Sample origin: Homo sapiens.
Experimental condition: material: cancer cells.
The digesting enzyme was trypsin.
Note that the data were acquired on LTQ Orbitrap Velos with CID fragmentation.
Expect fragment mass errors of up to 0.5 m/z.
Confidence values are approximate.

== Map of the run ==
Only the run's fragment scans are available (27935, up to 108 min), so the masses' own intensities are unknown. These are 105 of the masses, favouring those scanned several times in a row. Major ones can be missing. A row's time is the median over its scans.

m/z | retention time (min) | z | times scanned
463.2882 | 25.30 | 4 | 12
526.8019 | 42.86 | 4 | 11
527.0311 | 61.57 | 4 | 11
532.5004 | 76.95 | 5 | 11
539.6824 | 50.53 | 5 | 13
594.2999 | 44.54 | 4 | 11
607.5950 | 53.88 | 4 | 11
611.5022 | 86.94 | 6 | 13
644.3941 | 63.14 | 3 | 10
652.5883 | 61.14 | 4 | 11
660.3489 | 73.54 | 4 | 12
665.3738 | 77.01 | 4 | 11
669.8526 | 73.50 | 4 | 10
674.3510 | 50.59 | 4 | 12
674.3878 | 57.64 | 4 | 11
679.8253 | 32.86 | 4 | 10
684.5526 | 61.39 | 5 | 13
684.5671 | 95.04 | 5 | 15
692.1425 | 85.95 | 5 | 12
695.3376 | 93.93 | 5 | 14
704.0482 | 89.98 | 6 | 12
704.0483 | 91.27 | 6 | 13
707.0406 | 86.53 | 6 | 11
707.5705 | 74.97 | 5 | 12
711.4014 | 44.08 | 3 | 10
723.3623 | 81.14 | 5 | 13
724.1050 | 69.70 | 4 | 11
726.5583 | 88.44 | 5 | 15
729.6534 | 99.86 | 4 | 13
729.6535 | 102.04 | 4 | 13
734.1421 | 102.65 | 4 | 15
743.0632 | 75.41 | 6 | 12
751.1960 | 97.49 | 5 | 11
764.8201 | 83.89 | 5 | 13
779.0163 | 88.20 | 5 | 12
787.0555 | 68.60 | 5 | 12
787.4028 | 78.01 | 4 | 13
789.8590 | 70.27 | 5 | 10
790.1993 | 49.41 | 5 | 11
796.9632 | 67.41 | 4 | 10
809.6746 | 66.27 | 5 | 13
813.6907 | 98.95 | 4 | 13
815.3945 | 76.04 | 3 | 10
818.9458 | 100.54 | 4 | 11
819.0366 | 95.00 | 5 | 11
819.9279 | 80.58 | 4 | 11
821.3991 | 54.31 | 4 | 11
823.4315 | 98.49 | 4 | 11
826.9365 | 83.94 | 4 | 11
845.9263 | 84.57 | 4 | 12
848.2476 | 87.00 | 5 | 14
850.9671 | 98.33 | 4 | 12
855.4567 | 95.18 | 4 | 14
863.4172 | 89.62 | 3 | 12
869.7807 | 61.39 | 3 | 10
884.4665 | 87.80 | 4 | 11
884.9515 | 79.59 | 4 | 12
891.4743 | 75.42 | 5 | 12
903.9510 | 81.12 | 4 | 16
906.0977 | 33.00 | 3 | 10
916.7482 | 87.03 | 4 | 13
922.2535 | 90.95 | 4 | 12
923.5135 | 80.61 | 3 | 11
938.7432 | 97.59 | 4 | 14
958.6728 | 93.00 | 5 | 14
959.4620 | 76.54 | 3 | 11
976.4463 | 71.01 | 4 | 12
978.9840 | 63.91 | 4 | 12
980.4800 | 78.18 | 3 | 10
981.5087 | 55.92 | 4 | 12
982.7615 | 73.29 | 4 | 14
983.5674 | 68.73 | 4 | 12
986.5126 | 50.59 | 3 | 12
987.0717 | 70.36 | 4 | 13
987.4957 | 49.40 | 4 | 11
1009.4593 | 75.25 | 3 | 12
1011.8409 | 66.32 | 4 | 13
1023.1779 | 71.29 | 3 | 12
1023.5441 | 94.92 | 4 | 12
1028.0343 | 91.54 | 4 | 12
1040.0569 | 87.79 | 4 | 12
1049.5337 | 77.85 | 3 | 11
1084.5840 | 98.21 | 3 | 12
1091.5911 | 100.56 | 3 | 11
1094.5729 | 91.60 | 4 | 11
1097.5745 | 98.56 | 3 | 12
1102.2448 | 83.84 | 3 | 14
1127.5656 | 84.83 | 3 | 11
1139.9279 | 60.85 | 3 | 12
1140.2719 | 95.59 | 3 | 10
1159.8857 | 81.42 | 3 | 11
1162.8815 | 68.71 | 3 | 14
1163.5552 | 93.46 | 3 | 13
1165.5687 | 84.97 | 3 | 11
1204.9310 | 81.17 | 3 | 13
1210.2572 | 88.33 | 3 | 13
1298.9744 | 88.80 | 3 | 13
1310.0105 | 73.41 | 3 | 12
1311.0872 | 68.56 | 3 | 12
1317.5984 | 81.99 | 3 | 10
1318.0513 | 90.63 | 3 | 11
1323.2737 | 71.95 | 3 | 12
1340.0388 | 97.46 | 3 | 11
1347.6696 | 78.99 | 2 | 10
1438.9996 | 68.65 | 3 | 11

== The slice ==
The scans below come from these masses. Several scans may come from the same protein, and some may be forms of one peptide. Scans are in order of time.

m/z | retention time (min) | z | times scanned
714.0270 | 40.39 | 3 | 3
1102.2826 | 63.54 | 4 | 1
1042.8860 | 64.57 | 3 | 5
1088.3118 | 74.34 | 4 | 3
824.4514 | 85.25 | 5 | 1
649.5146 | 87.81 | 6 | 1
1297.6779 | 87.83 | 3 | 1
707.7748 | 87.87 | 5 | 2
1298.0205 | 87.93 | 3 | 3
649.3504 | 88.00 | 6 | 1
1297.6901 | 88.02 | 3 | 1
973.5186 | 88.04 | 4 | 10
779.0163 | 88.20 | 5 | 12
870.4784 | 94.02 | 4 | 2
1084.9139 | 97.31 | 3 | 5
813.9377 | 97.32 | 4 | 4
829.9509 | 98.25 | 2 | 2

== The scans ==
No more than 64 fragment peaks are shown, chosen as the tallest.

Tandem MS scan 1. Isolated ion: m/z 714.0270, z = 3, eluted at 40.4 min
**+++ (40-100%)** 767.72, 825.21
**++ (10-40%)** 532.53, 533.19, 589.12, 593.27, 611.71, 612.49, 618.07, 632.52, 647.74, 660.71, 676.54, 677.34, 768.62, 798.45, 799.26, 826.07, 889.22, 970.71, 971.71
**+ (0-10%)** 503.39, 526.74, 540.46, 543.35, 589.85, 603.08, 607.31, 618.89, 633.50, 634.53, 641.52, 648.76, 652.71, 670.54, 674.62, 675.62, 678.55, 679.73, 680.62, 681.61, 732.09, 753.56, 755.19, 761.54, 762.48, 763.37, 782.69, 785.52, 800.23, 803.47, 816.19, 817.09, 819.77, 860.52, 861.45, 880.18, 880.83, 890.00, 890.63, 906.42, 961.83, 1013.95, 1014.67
Peptide: ISYKDALDRSMVEEGTGLR - firm
From: Plectin (PLEC, Q15149)
Fragment assignments: {"503.39": "y5+", "632.52": "y6+", "761.54": "y7+", "860.52": "y8+", "618.07": "y11++", "675.62": "y12++", "732.09": "y13++", "767.72": "y14++", "825.21": "y15++", "889.22": "y16++", "593.27": "y16+++", "970.71": "y17++", "647.74": "y17+++", "607.31": "b5+", "633.50": "y6+ iso1", "762.48": "y7+ iso1", "861.45": "y8+ iso1"}

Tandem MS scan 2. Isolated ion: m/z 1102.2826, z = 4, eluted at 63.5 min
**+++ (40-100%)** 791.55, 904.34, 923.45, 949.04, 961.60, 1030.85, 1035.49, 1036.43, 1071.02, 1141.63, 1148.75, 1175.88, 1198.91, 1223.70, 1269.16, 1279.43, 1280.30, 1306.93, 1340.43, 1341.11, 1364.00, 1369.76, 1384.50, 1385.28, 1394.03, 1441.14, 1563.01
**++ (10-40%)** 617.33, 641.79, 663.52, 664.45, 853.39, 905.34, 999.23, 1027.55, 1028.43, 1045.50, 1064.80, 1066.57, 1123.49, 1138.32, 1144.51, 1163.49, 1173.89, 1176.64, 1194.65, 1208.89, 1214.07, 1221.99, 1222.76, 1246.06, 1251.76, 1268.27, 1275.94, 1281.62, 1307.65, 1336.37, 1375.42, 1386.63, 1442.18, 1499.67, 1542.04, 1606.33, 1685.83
Peptide: CHTYTVSLCYHYTLGSSHNQTIRECVKTEQGVSRYTIK - good
From: Receptor-type tyrosine-protein phosphatase U (PTPRU, Q92729)
Fragment assignments: {"923.45": "y8+", "1281.62": "y11+", "1246.06": "y21++", "1685.83": "b14+", "1027.55": "b18++", "1148.75": "b20++", "1198.91": "b21++", "1499.67": "b26++", "1214.07": "b32+++", "1163.49": "y10-NH3+"}

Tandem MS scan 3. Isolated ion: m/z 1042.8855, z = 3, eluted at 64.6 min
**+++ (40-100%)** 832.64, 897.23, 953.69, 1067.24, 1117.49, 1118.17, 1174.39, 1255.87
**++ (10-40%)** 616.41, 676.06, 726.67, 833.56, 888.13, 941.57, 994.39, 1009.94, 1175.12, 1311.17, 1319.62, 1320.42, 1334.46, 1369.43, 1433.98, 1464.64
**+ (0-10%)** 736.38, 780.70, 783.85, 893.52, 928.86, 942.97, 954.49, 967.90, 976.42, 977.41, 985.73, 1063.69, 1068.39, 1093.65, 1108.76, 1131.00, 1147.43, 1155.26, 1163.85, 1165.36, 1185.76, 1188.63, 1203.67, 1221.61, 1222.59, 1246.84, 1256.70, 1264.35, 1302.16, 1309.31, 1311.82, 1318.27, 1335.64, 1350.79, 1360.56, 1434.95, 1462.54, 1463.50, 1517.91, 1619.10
Peptide: FLEVQYLTGGLIEPDTPGRVPLDEALQR - firm
From: Plectin (PLEC, Q15149)
Fragment assignments: {"616.41": "y5+", "941.57": "y8+", "1350.79": "y12+", "676.06": "y12++", "726.67": "y13++", "783.85": "y14++", "832.64": "y15++", "897.23": "y16++", "953.69": "y17++", "1009.94": "y18++", "1067.24": "y20++", "1117.49": "y21++", "1174.39": "y22++", "1319.62": "y24++", "1369.43": "y25++", "1433.98": "y26++", "893.52": "b7+", "994.39": "b8+", "1221.61": "b11+", "1334.46": "b12+", "1463.50": "b13+", "1093.65": "b20++", "976.42": "b8-H2O+", "1255.87": "y23++ or b23++", "1222.59": "b11+ iso1", "1335.64": "b12+ iso1"}

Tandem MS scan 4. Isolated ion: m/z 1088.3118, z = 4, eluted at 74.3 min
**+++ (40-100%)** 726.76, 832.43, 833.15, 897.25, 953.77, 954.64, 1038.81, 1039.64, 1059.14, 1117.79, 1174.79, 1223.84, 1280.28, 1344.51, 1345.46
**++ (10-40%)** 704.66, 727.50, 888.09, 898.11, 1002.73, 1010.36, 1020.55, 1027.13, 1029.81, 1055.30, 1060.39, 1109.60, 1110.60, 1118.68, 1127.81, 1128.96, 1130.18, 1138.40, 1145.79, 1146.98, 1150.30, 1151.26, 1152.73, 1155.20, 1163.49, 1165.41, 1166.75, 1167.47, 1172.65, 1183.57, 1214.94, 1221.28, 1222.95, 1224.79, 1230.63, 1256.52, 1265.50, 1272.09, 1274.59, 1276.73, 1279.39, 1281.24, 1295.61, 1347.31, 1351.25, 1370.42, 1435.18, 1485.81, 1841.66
Compared with scan 3, this peptide measures about 1223.58 Da heavier. Shared peaks include that scan's y15++, y16++, y17++, y18++ and y21++.
Peptide: GWLYYEAGQRFLEVQYLTGGLIEPDTPGRVPLDEALQR - good
From: Plectin (PLEC, Q15149)
Fragment assignments: {"832.43": "y15++", "897.25": "y16++", "953.77": "y17++", "1010.36": "y18++", "1038.81": "y19++", "1117.79": "y21++", "1002.73": "b16++", "1059.14": "b17++", "1109.60": "b18++", "1138.40": "b19++", "1166.75": "b20++", "1222.95": "b21++", "1344.51": "b23++"}

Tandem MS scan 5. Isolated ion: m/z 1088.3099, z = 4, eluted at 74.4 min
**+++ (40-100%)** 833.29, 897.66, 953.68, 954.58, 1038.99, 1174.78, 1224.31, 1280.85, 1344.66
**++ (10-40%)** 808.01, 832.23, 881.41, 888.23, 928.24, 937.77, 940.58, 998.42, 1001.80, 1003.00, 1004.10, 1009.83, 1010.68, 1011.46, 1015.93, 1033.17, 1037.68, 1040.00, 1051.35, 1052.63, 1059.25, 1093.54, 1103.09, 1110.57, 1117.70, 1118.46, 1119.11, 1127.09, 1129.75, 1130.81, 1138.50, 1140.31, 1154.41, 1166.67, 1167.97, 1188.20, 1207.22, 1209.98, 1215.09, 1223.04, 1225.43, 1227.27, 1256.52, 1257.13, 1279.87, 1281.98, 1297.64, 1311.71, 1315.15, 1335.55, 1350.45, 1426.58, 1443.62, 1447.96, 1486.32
Same precursor as scan 4 and at about the same time. The peaks in common include that scan's b17++, b20++, b21++, b23++, y17++, y19++ and y21++.
Peptide: GWLYYEAGQRFLEVQYLTGGLIEPDTPGRVPLDEALQR - good
From: Plectin (PLEC, Q15149)
Fragment assignments: {"953.68": "y17++", "1038.99": "y19++", "1117.70": "y21++", "1059.25": "b17++", "1166.67": "b20++", "1223.04": "b21++", "1279.87": "b22++", "1344.66": "b23++"}

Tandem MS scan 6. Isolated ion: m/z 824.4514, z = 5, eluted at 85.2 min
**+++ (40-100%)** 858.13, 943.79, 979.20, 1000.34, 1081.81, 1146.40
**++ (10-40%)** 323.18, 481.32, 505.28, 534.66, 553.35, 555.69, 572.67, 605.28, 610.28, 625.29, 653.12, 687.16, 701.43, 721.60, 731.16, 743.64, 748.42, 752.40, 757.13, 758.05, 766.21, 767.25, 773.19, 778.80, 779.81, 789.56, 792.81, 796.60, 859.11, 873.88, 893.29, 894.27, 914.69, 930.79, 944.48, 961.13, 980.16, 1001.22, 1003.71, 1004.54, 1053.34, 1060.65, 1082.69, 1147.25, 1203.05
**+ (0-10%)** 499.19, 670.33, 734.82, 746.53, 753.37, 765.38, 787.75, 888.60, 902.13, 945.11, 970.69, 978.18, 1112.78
Peptide: TTSHGRVGATAAVYSAAILEYLTAEVLELAGNASKDLKVK - good
From: Histone H2A.Z (H2AZ1, P0C0S5) (or a close relative)
Fragment assignments: {"888.60": "y8+", "743.64": "y14++", "893.29": "y17++", "943.79": "y18++", "1000.34": "y19++", "1081.81": "y20++", "1146.40": "y21++", "605.28": "b13++", "858.13": "b18++", "914.69": "b19++", "979.20": "b20++", "1060.65": "b21++", "687.16": "b14++ or y13++", "1203.05": "b24++ or y22++"}

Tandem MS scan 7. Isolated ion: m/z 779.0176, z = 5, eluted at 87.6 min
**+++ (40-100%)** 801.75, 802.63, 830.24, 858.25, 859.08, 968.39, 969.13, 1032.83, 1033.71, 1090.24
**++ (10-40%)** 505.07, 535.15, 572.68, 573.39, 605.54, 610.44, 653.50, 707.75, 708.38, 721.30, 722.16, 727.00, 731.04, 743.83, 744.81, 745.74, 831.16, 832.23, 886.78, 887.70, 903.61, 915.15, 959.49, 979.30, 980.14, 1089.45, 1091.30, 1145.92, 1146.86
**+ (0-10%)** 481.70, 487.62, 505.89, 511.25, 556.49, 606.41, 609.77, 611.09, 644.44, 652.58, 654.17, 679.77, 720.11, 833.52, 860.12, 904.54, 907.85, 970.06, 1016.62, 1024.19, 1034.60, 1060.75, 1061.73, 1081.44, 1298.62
Relative to scan 6, the neutral mass is about 227.17 Da lighter. Recurring here: that scan's b13++, b18++, b20++ and b21++. Moved by the same mass, divided by the ion's charge: scan 6's y18++ to 830.24 (y16++ here), y19++ to 886.78 (y17++ here).
Peptide: TTSHGRVGATAAVYSAAILEYLTAEVLELAGNASKDLK - good
From: Histone H2A.Z (H2AZ1, P0C0S5) (or a close relative)
Fragment assignments: {"903.61": "y9+", "1016.62": "y10+", "830.24": "y16++", "886.78": "y17++", "1089.45": "y20++", "1145.92": "y21++", "968.39": "b10+", "605.54": "b13++", "801.75": "b17++", "858.25": "b18++", "610.44": "b19+++", "979.30": "b20++", "1060.75": "b21++", "644.44": "y6-NH3+", "573.39": "y11++ or y5-NH3+", "1032.83": "y19++ or y30+++", "904.54": "y9+ iso1"}

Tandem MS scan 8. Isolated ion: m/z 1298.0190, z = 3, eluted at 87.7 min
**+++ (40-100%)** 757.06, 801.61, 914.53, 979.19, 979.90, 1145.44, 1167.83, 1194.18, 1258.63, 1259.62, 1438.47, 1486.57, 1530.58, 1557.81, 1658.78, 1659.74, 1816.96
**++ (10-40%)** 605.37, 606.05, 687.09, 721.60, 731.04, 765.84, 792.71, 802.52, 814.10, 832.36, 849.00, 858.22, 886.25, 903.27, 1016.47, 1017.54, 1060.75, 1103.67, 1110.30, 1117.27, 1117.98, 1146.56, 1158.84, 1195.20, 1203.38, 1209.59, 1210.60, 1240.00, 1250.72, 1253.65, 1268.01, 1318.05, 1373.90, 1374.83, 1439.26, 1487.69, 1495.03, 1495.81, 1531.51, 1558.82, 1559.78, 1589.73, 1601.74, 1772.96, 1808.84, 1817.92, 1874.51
Peptide: TTSHGRVGATAAVYSAAILEYLTAEVLELAGNASKDLK selected as M+1 - fair; TTSHGRVGATAAVYSAAILEYLTAEVLELAGN(+0.98)ASKDLK - speculative
From: Histone H2A.Z (H2AZ1, P0C0S5) (or a close relative), if the peptide is right
Fragment assignments (top candidate): {"832.36": "y8+", "903.27": "y9+", "1016.47": "y10+", "1145.44": "y11+", "1258.63": "y12+", "1486.57": "y14+", "1557.81": "y15+", "1658.78": "y16+", "1110.30": "b12+", "1209.59": "b13+", "605.37": "b13++", "687.09": "b14++", "765.84": "b16++", "1601.74": "b17+", "801.61": "b17++", "858.22": "b18++", "914.53": "b19++", "979.19": "b20++", "1060.75": "b21++", "1117.27": "b22++", "1167.83": "b23++", "1203.38": "b24++", "1268.01": "b25++", "1373.90": "b27++", "1438.47": "b28++", "1495.03": "b29++", "1194.18": "b24-H2O++", "886.25": "y9-NH3+ or y17++", "1530.58": "b16+ or b30++", "1017.54": "y10+ iso1", "1146.56": "y11+ iso1", "1210.60": "b13+ iso1", "1259.62": "y12+ iso1", "1487.69": "y14+ iso1", "1659.74": "y16+ iso1"}

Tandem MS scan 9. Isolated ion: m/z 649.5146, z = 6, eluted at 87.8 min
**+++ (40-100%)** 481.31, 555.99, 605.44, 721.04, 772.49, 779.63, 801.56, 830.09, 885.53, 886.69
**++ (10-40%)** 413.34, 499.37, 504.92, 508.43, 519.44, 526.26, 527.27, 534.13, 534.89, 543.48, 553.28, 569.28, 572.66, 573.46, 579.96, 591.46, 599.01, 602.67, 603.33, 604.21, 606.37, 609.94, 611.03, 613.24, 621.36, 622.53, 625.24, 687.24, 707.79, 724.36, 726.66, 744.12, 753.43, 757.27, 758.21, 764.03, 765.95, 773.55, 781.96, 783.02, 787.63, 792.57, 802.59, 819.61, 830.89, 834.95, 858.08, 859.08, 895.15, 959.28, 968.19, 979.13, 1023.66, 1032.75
Peptide: TTSHGRVGATAAVYSAAILEYLTAEVLELAGNASKDLK selected as M+1 - good
From: Histone H2A.Z (H2AZ1, P0C0S5) (or a close relative)
Fragment assignments: {"744.12": "y14++", "779.63": "y15++", "830.09": "y16++", "968.19": "y18++", "555.99": "b12++", "605.44": "b13++", "687.24": "b14++", "765.95": "b16++", "801.56": "b17++", "858.08": "b18++", "979.13": "b20++", "1032.75": "y19++ or y30+++"}

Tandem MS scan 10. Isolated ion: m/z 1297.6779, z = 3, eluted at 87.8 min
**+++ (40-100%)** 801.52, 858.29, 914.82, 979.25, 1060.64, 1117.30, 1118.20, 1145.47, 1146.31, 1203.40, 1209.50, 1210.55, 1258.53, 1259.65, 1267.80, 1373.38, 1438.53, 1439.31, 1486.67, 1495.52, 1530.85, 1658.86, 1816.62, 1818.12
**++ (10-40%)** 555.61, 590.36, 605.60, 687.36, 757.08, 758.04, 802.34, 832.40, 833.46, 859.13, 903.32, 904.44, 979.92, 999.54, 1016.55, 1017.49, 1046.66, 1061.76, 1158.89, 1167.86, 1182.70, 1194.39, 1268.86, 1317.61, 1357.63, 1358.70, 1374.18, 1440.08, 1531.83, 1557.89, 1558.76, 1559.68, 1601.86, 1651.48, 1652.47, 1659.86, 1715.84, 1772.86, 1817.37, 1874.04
The same neutral mass as scan 7, at another charge and at about the same time. Recurring here: scan 7's b13++, b17++, b18++, b20++, b21++, y9+ and y10+.
Peptide: TTSHGRVGATAAVYSAAILEYLTAEVLELAGNASKDLK - good
From: Histone H2A.Z (H2AZ1, P0C0S5) (or a close relative)
Fragment assignments: {"590.36": "y5+", "832.40": "y8+", "903.32": "y9+", "1016.55": "y10+", "1145.47": "y11+", "1258.53": "y12+", "1357.63": "y13+", "1486.67": "y14+", "1557.89": "y15+", "1658.86": "y16+", "555.61": "b12++", "1209.50": "b13+", "605.60": "b13++", "801.52": "b17++", "858.29": "b18++", "914.82": "b19++", "979.25": "b20++", "1060.64": "b21++", "1117.30": "b22++", "1167.86": "b23++", "1203.40": "b24++", "1267.80": "b25++", "1317.61": "b26++", "1373.38": "b27++", "1438.53": "b28++", "1558.76": "b31++", "1651.48": "b33++", "1816.62": "b36++", "904.44": "y9+ iso1", "1017.49": "y10+ iso1", "1146.31": "y11+ iso1", "1659.86": "y16+ iso1"}

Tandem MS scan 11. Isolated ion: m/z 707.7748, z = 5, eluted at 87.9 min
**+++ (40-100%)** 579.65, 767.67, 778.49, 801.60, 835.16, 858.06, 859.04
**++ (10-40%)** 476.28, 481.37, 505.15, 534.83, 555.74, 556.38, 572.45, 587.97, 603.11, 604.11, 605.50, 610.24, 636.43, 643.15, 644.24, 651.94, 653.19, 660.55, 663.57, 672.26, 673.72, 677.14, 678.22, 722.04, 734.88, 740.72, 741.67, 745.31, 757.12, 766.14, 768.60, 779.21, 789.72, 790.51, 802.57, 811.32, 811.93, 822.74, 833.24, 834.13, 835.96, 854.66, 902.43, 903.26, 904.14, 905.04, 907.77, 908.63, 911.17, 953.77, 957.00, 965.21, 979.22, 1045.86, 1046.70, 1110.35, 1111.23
Relative to scan 10, this peptide measures about 356.17 Da lighter. Shared peaks include that scan's b12++, b13++, b17++, b18++ and b20++. Moved by the same mass: that scan's y8+ to 476.28 (y5+ here), y10+ to 660.55 (y7+ here), y12+ to 902.43 (y9+ here).
Peptide: TTSHGRVGATAAVYSAAILEYLTAEVLELAGNASK - good
From: Histone H2A.Z (H2AZ1, P0C0S5) (or a close relative)
Fragment assignments: {"476.28": "y5+", "660.55": "y7+", "902.43": "y9+", "854.66": "y16++", "911.17": "y17++", "555.74": "b12++", "605.50": "b13++", "766.14": "b16++", "801.60": "b17++", "858.06": "b18++", "610.24": "b19+++", "979.22": "b20++", "903.26": "y9+ iso1"}

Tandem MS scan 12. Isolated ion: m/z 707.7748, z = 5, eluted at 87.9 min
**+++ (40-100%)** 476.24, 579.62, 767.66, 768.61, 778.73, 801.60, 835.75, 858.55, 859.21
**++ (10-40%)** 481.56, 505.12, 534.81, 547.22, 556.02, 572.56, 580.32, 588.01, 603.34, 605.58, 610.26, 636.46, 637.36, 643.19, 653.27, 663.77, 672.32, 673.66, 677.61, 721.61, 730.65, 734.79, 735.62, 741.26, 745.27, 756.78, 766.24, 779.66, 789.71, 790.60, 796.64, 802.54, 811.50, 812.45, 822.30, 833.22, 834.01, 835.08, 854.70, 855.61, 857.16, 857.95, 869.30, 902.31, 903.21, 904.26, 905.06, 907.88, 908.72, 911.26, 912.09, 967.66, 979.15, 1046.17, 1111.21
The same precursor as scan 11 and at about the same time. The peaks in common include that scan's b13++, b17++, b18++, b19+++, b20++, y5+, y16++ and y17++.
Peptide: TTSHGRVGATAAVYSAAILEYLTAEVLELAGNASK - firm
From: Histone H2A.Z (H2AZ1, P0C0S5) (or a close relative)
Fragment assignments: {"476.24": "y5+", "547.22": "y6+", "854.70": "y16++", "911.26": "y17++", "967.66": "y18++", "556.02": "b12++", "605.58": "b13++", "730.65": "b15++", "801.60": "b17++", "857.95": "b18++", "572.56": "b18+++", "610.26": "b19+++", "979.15": "b20++"}

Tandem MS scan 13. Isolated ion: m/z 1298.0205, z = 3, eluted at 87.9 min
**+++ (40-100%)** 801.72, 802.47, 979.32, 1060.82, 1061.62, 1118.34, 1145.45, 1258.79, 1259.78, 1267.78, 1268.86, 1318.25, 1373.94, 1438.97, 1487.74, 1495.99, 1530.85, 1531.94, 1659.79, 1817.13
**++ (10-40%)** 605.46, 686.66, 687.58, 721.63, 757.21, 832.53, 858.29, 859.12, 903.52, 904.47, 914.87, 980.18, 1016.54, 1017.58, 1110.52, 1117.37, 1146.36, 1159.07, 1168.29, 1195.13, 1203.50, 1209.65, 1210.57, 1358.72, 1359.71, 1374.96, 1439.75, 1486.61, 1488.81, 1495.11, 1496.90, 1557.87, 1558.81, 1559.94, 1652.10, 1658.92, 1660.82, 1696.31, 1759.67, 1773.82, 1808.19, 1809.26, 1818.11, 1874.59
Peptide: TTSHGRVGATAAVYSAAILEYLTAEVLELAGNASKDLK selected as M+1 - tentative
From: Histone H2A.Z (H2AZ1, P0C0S5) (or a close relative), if the peptide is right
Fragment assignments: {"832.53": "y8+", "903.52": "y9+", "1016.54": "y10+", "1258.79": "y12+", "1486.61": "y14+", "1557.87": "y15+", "1658.92": "y16+", "1110.52": "b12+", "1209.65": "b13+", "605.46": "b13++", "801.72": "b17++", "858.29": "b18++", "914.87": "b19++", "979.32": "b20++", "1060.82": "b21++", "1117.37": "b22++", "1203.50": "b24++", "802.47": "b24+++", "1267.78": "b25++", "1373.94": "b27++", "1495.11": "b29++", "1558.81": "b31++", "1145.45": "y11+ or y21++", "1159.07": "b23-NH3++ or b23-H2O++", "904.47": "y9+ iso1", "1017.58": "y10+ iso1", "1487.74": "y14+ iso1", "1659.79": "y16+ iso1"}

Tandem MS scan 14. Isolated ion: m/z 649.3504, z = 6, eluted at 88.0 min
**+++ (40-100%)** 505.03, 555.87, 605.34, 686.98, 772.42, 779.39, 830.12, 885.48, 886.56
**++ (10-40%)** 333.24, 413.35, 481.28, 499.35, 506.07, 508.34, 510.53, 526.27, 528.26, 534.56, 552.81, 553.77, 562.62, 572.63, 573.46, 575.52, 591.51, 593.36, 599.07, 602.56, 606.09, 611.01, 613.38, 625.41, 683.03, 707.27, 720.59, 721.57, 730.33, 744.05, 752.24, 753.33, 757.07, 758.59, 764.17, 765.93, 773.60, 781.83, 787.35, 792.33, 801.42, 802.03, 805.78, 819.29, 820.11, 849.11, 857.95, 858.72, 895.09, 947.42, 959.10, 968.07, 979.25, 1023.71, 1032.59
The same neutral mass as scan 7, in a different charge state and at about the same time. The peaks in common include scan 7's b13++, b17++, b18++, b20++ and y16++.
Peptide: TTSHGRVGATAAVYSAAILEYLTAEVLELAGNASKDLK - good
From: Histone H2A.Z (H2AZ1, P0C0S5) (or a close relative)
Fragment assignments: {"744.05": "y14++", "830.12": "y16++", "968.07": "y18++", "555.87": "b12++", "605.34": "b13++", "686.98": "b14++", "730.33": "b15++", "765.93": "b16++", "801.42": "b17++", "857.95": "b18++", "979.25": "b20++", "1032.59": "y19++ or y30+++"}

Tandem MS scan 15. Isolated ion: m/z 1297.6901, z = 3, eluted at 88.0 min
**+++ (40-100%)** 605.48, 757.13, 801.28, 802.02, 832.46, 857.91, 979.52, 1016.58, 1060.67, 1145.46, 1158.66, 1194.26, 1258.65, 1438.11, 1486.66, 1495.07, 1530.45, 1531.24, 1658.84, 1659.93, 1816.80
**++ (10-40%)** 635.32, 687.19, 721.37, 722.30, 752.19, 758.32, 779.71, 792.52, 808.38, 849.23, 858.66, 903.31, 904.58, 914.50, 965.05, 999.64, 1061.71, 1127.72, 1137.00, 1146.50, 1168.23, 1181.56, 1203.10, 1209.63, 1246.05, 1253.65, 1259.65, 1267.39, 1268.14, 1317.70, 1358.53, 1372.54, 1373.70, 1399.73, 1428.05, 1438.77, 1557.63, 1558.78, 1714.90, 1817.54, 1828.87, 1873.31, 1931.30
The same neutral mass as scan 7, in a different charge state and at about the same time. Shared peaks include scan 7's b13++, b17++, b18++, b21++, y9+ and y10+.
Peptide: TTSHGRVGATAAVYSAAILEYLTAEVLELAGNASKDLK - firm
From: Histone H2A.Z (H2AZ1, P0C0S5) (or a close relative)
Fragment assignments: {"832.46": "y8+", "903.31": "y9+", "1016.58": "y10+", "1258.65": "y12+", "1486.66": "y14+", "1557.63": "y15+", "779.71": "y15++", "1658.84": "y16+", "1181.56": "y22++", "1209.63": "b13+", "605.48": "b13++", "1372.54": "b14+", "801.28": "b17++", "1714.90": "b18+", "857.91": "b18++", "914.50": "b19++", "1060.67": "b21++", "1203.10": "b24++", "1268.14": "b25++", "1373.70": "b27++", "1438.11": "b28++", "1495.07": "b29++", "1530.45": "b30++", "1558.78": "b31++", "1816.80": "b36++", "1873.31": "b37++", "999.64": "y10-NH3+", "1145.46": "y11+ or y21++", "1259.65": "y12+ iso1", "1659.93": "y16+ iso1"}

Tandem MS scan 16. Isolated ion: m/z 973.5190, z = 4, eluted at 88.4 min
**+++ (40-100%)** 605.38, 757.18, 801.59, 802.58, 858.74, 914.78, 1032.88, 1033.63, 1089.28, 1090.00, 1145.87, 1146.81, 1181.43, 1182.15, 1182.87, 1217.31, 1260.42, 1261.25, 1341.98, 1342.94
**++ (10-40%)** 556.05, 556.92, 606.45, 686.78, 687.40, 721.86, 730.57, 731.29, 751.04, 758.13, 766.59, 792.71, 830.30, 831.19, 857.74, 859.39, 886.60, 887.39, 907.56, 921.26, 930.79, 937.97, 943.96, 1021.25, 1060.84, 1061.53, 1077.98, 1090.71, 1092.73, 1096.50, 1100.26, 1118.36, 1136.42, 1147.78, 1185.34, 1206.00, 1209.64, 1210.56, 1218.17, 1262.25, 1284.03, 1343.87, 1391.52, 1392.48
The same neutral mass as scan 15, at another charge and at about the same time. Shared peaks include that scan's b13+, b13++, b17++, b19++, b21++ and y22++.
Peptide: TTSHGRVGATAAVYSAAILEYLTAEVLELAGNASKDLK - good
From: Histone H2A.Z (H2AZ1, P0C0S5) (or a close relative)
Fragment assignments: {"1089.28": "y20++", "1145.87": "y21++", "1181.43": "y22++", "1260.42": "y24++", "1341.98": "y25++", "1391.52": "y26++", "556.05": "b12++", "1209.64": "b13+", "605.38": "b13++", "686.78": "b14++", "730.57": "b15++", "801.59": "b17++", "914.78": "b19++", "1060.84": "b21++", "802.58": "b24+++", "886.60": "y17++ or y9-NH3+", "1032.88": "y19++ or y30+++", "1210.56": "b13+ iso1"}

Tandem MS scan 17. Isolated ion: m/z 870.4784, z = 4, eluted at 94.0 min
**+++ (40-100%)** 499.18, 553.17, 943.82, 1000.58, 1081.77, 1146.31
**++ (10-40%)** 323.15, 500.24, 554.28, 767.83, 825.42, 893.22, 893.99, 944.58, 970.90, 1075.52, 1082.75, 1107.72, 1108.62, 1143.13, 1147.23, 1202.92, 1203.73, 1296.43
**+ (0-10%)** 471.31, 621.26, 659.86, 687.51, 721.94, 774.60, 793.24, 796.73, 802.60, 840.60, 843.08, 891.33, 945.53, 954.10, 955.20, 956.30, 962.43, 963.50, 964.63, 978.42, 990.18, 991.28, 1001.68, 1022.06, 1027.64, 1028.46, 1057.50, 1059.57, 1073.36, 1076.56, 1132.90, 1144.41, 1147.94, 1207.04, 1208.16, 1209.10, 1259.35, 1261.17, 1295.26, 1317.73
Against scan 6, this peptide measures about 639.34 Da lighter. Recurring here: that scan's y17++, y18++, y19++, y20++ and y21++.
Peptide: VGATAAVYSAAILEYLTAEVLELAGNASKDLKVK - good
From: Histone H2A.Z (H2AZ1, P0C0S5) (or a close relative)
Fragment assignments: {"1059.57": "y10+", "893.22": "y17++", "943.82": "y18++", "1000.58": "y19++", "1081.77": "y20++", "1146.31": "y21++", "1202.92": "y22++", "1259.35": "y23++", "970.90": "y27+++", "1027.64": "y29+++", "1108.62": "y32+++", "471.31": "b6+", "891.33": "b10+", "962.43": "b11+", "1075.52": "b12+", "1317.73": "b14+", "1296.43": "b26++", "1057.50": "b12-H2O+", "802.60": "b9-H2O+ or y22+++", "1076.56": "b12+ iso1"}

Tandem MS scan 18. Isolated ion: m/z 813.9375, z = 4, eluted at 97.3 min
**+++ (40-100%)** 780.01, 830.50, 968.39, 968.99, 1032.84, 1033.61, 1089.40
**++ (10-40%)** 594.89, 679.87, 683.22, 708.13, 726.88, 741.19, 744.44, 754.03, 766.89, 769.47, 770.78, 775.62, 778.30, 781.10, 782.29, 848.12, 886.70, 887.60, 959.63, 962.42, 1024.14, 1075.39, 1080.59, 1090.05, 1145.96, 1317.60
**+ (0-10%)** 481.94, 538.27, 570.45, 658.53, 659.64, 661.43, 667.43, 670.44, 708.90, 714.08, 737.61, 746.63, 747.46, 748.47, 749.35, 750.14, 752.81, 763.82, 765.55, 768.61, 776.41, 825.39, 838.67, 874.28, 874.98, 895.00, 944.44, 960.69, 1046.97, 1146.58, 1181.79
Against scan 17, this peptide measures about 226.16 Da lighter. Shared peaks include that scan's b11+, b12+ and b14+. Shifted by that mass, divided by the ion's charge: scan 17's y17++ to 780.01 (y15++ here), y18++ to 830.50 (y16++ here), y20++ to 968.39 (y18++ here), y22++ to 1089.40 (y20++ here), y23++ to 1145.96 (y21++ here).
Peptide: VGATAAVYSAAILEYLTAEVLELAGN(+0.98)ASKDLK - good
From: Histone H2A.Z (H2AZ1, P0C0S5) (or a close relative)
Fragment assignments: {"661.43": "y6+", "1146.58": "y11+", "679.87": "y13++", "744.44": "y14++", "780.01": "y15++", "830.50": "y16++", "886.70": "y17++", "968.39": "y18++", "1089.40": "y20++", "726.88": "y20+++", "1145.96": "y21++", "1181.79": "y22++", "962.42": "b11+", "481.94": "b11++", "1075.39": "b12+", "538.27": "b12++", "1317.60": "b14+", "848.12": "b17++", "944.44": "b11-H2O+", "1032.84": "y19++ or y30+++"}

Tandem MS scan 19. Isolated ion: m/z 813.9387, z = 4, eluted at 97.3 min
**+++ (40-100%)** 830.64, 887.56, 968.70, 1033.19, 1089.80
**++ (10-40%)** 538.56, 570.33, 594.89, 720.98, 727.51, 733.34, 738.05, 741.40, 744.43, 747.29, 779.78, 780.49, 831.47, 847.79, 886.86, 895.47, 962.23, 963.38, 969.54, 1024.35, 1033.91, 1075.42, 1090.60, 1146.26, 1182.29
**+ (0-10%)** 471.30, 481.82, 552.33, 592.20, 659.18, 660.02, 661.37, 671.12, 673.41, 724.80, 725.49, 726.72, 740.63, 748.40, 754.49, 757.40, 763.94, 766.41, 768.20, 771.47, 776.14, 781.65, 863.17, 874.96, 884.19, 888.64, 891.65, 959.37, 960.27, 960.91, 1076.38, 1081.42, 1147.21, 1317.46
The same precursor as scan 18 and at about the same time. The peaks in common include scan 18's y6+, y14++, y15++, y16++, y17++, y18++, y20++ and y20+++.
Peptide: VGATAAVYSAAILEYLTAEVLELAGN(+0.98)ASKDLK - fair
From: Histone H2A.Z (H2AZ1, P0C0S5) (or a close relative), if the peptide is right
Fragment assignments: {"661.37": "y6+", "776.14": "y7+", "744.43": "y14++", "779.78": "y15++", "830.64": "y16++", "886.86": "y17++", "968.70": "y18++", "1033.19": "y19++", "1089.80": "y20++", "726.72": "y20+++", "570.33": "b7+", "733.34": "b8+", "962.23": "b11+", "1075.42": "b12+", "1317.46": "b14+", "847.79": "b17++", "1146.26": "y21++ or y11+", "963.38": "b11+ iso1", "1076.38": "b12+ iso1"}

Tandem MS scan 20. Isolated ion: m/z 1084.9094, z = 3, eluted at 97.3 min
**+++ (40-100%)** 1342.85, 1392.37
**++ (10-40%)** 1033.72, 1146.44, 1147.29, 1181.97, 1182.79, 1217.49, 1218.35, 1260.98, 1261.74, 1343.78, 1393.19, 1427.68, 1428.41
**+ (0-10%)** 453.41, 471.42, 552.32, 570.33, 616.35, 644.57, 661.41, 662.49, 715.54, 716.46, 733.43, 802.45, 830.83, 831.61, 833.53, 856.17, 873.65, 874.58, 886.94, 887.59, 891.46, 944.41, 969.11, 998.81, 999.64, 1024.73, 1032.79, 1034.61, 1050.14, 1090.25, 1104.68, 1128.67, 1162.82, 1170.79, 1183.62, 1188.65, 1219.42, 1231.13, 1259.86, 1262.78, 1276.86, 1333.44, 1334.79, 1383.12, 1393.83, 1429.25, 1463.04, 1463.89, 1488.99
Against scan 17, this peptide measures about 226.18 Da lighter. Shared peaks include that scan's b6+ and b10+. Shifted by that mass: scan 17's y10+ to 833.53 (y8+ here).
Peptide: VGATAAVYSAAILEYLTAEVLELAGN(+0.98)ASKDLK - good
From: Histone H2A.Z (H2AZ1, P0C0S5) (or a close relative)
Fragment assignments: {"661.41": "y6+", "833.53": "y8+", "1259.86": "y12+", "1181.97": "y22++", "1217.49": "y23++", "1260.98": "y24++", "1427.68": "y27++", "1463.04": "y28++", "471.42": "b6+", "570.33": "b7+", "733.43": "b8+", "891.46": "b10+", "1188.65": "b13+", "1128.67": "y11-H2O+", "552.32": "b7-H2O+", "802.45": "b9-H2O+", "944.41": "b11-H2O+", "1170.79": "b13-H2O+", "1146.44": "y21++ or y11+", "662.49": "y6+ iso1"}

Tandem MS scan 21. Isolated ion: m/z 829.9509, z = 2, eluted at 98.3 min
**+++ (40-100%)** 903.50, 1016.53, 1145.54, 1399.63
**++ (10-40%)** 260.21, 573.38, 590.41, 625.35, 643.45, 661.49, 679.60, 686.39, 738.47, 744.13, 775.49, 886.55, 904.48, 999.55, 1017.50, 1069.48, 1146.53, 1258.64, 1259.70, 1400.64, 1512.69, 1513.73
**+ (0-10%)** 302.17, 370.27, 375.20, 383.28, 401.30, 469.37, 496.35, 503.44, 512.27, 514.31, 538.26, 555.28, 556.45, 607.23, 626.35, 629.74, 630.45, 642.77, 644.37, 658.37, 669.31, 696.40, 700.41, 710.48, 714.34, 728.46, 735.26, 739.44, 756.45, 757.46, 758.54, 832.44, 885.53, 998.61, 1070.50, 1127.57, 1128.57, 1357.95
Compared with scan 10, this peptide measures about 2232.12 Da lighter. The peaks in common include scan 10's y5+, y8+, y9+, y10+, y11+ and y12+. Shifted by that mass, divided by the ion's charge: scan 10's b36++ to 700.41 (b14++ here).
Peptide: TAEVLELAGNASKDLK - firm
From: Histone H2A.Z (H2AZ1, P0C0S5) (or a close relative)
Fragment assignments: {"260.21": "y2+", "375.20": "y3+", "503.44": "y4+", "590.41": "y5+", "661.49": "y6+", "775.49": "y7+", "832.44": "y8+", "903.50": "y9+", "1016.53": "y10+", "1145.54": "y11+", "1258.64": "y12+", "629.74": "y12++", "679.60": "y13++", "744.13": "y14++", "302.17": "b3+", "401.30": "b4+", "514.31": "b5+", "756.45": "b7+", "1069.48": "b11+", "1399.63": "b14+", "700.41": "b14++", "1512.69": "b15+", "885.53": "y9-H2O+", "886.55": "y9-NH3+", "999.55": "y10-NH3+", "1127.57": "y11-H2O+", "383.28": "b4-H2O+", "496.35": "b5-H2O+", "625.35": "b6-H2O+", "738.47": "b7-H2O+", "728.46": "a7+", "573.38": "y11++ or y5-NH3+", "643.45": "b6+ or y6-H2O+", "626.35": "b6-H2O+ iso1", "739.44": "b7-H2O+ iso1", "904.48": "y9+ iso1", "1017.50": "y10+ iso1", "1070.50": "b11+ iso1", "1146.53": "y11+ iso1", "1259.70": "y12+ iso1", "1400.64": "b14+ iso1", "1513.73": "b15+ iso1"}

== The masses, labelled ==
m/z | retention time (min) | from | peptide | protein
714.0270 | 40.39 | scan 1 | ISYKDALDRSMVEEGTGLR | PLEC
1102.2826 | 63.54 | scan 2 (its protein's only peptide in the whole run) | CHTYTVSLCYHYTLGSSHNQTIRECVKTEQGVSRYTIK | PTPRU (rests on one peptide)
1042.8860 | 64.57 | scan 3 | FLEVQYLTGGLIEPDTPGRVPLDEALQR | PLEC
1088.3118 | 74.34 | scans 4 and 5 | GWLYYEAGQRFLEVQYLTGGLIEPDTPGRVPLDEALQR | PLEC
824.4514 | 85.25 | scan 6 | TTSHGRVGATAAVYSAAILEYLTAEVLELAGNASKDLKVK | H2AZ1 (or a close relative)
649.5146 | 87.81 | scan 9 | TTSHGRVGATAAVYSAAILEYLTAEVLELAGNASKDLK selected as M+1 | H2AZ1 (or a close relative)
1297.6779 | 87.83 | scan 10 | TTSHGRVGATAAVYSAAILEYLTAEVLELAGNASKDLK | H2AZ1 (or a close relative)
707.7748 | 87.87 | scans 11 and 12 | TTSHGRVGATAAVYSAAILEYLTAEVLELAGNASK | H2AZ1 (or a close relative)
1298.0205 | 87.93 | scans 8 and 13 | TTSHGRVGATAAVYSAAILEYLTAEVLELAGNASKDLK selected as M+1 (uncertain) | H2AZ1 (or a close relative), if the peptide is right
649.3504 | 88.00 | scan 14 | TTSHGRVGATAAVYSAAILEYLTAEVLELAGNASKDLK | H2AZ1 (or a close relative)
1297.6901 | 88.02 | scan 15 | TTSHGRVGATAAVYSAAILEYLTAEVLELAGNASKDLK | H2AZ1 (or a close relative)
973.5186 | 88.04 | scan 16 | TTSHGRVGATAAVYSAAILEYLTAEVLELAGNASKDLK | H2AZ1 (or a close relative)
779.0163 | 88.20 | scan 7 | TTSHGRVGATAAVYSAAILEYLTAEVLELAGNASKDLK | H2AZ1 (or a close relative)
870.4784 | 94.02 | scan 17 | VGATAAVYSAAILEYLTAEVLELAGNASKDLKVK | H2AZ1 (or a close relative)
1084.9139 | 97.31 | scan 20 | VGATAAVYSAAILEYLTAEVLELAGN(+0.98)ASKDLK | H2AZ1 (or a close relative)
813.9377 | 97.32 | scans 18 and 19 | VGATAAVYSAAILEYLTAEVLELAGN(+0.98)ASKDLK | H2AZ1 (or a close relative)
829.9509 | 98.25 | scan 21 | TAEVLELAGNASKDLK | H2AZ1 (or a close relative)

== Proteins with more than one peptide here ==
- Scans 1, 3, 4 and 5: 3 peptides of Plectin (PLEC, Q15149). These scans cover residues 4514-4551 and 4581-4599 of its 4684 residues.
- Scans 6, 7, 9, 10, 11, 12, 14, 15, 16, 17, 18, 20 and 21: 6 peptides of Histone H2A.Z (H2AZ1, P0C0S5). These scans cover residues 41-80 of its 128 residues. Each could also come from a close relative. Scans 8, 13 and 19 may belong here too.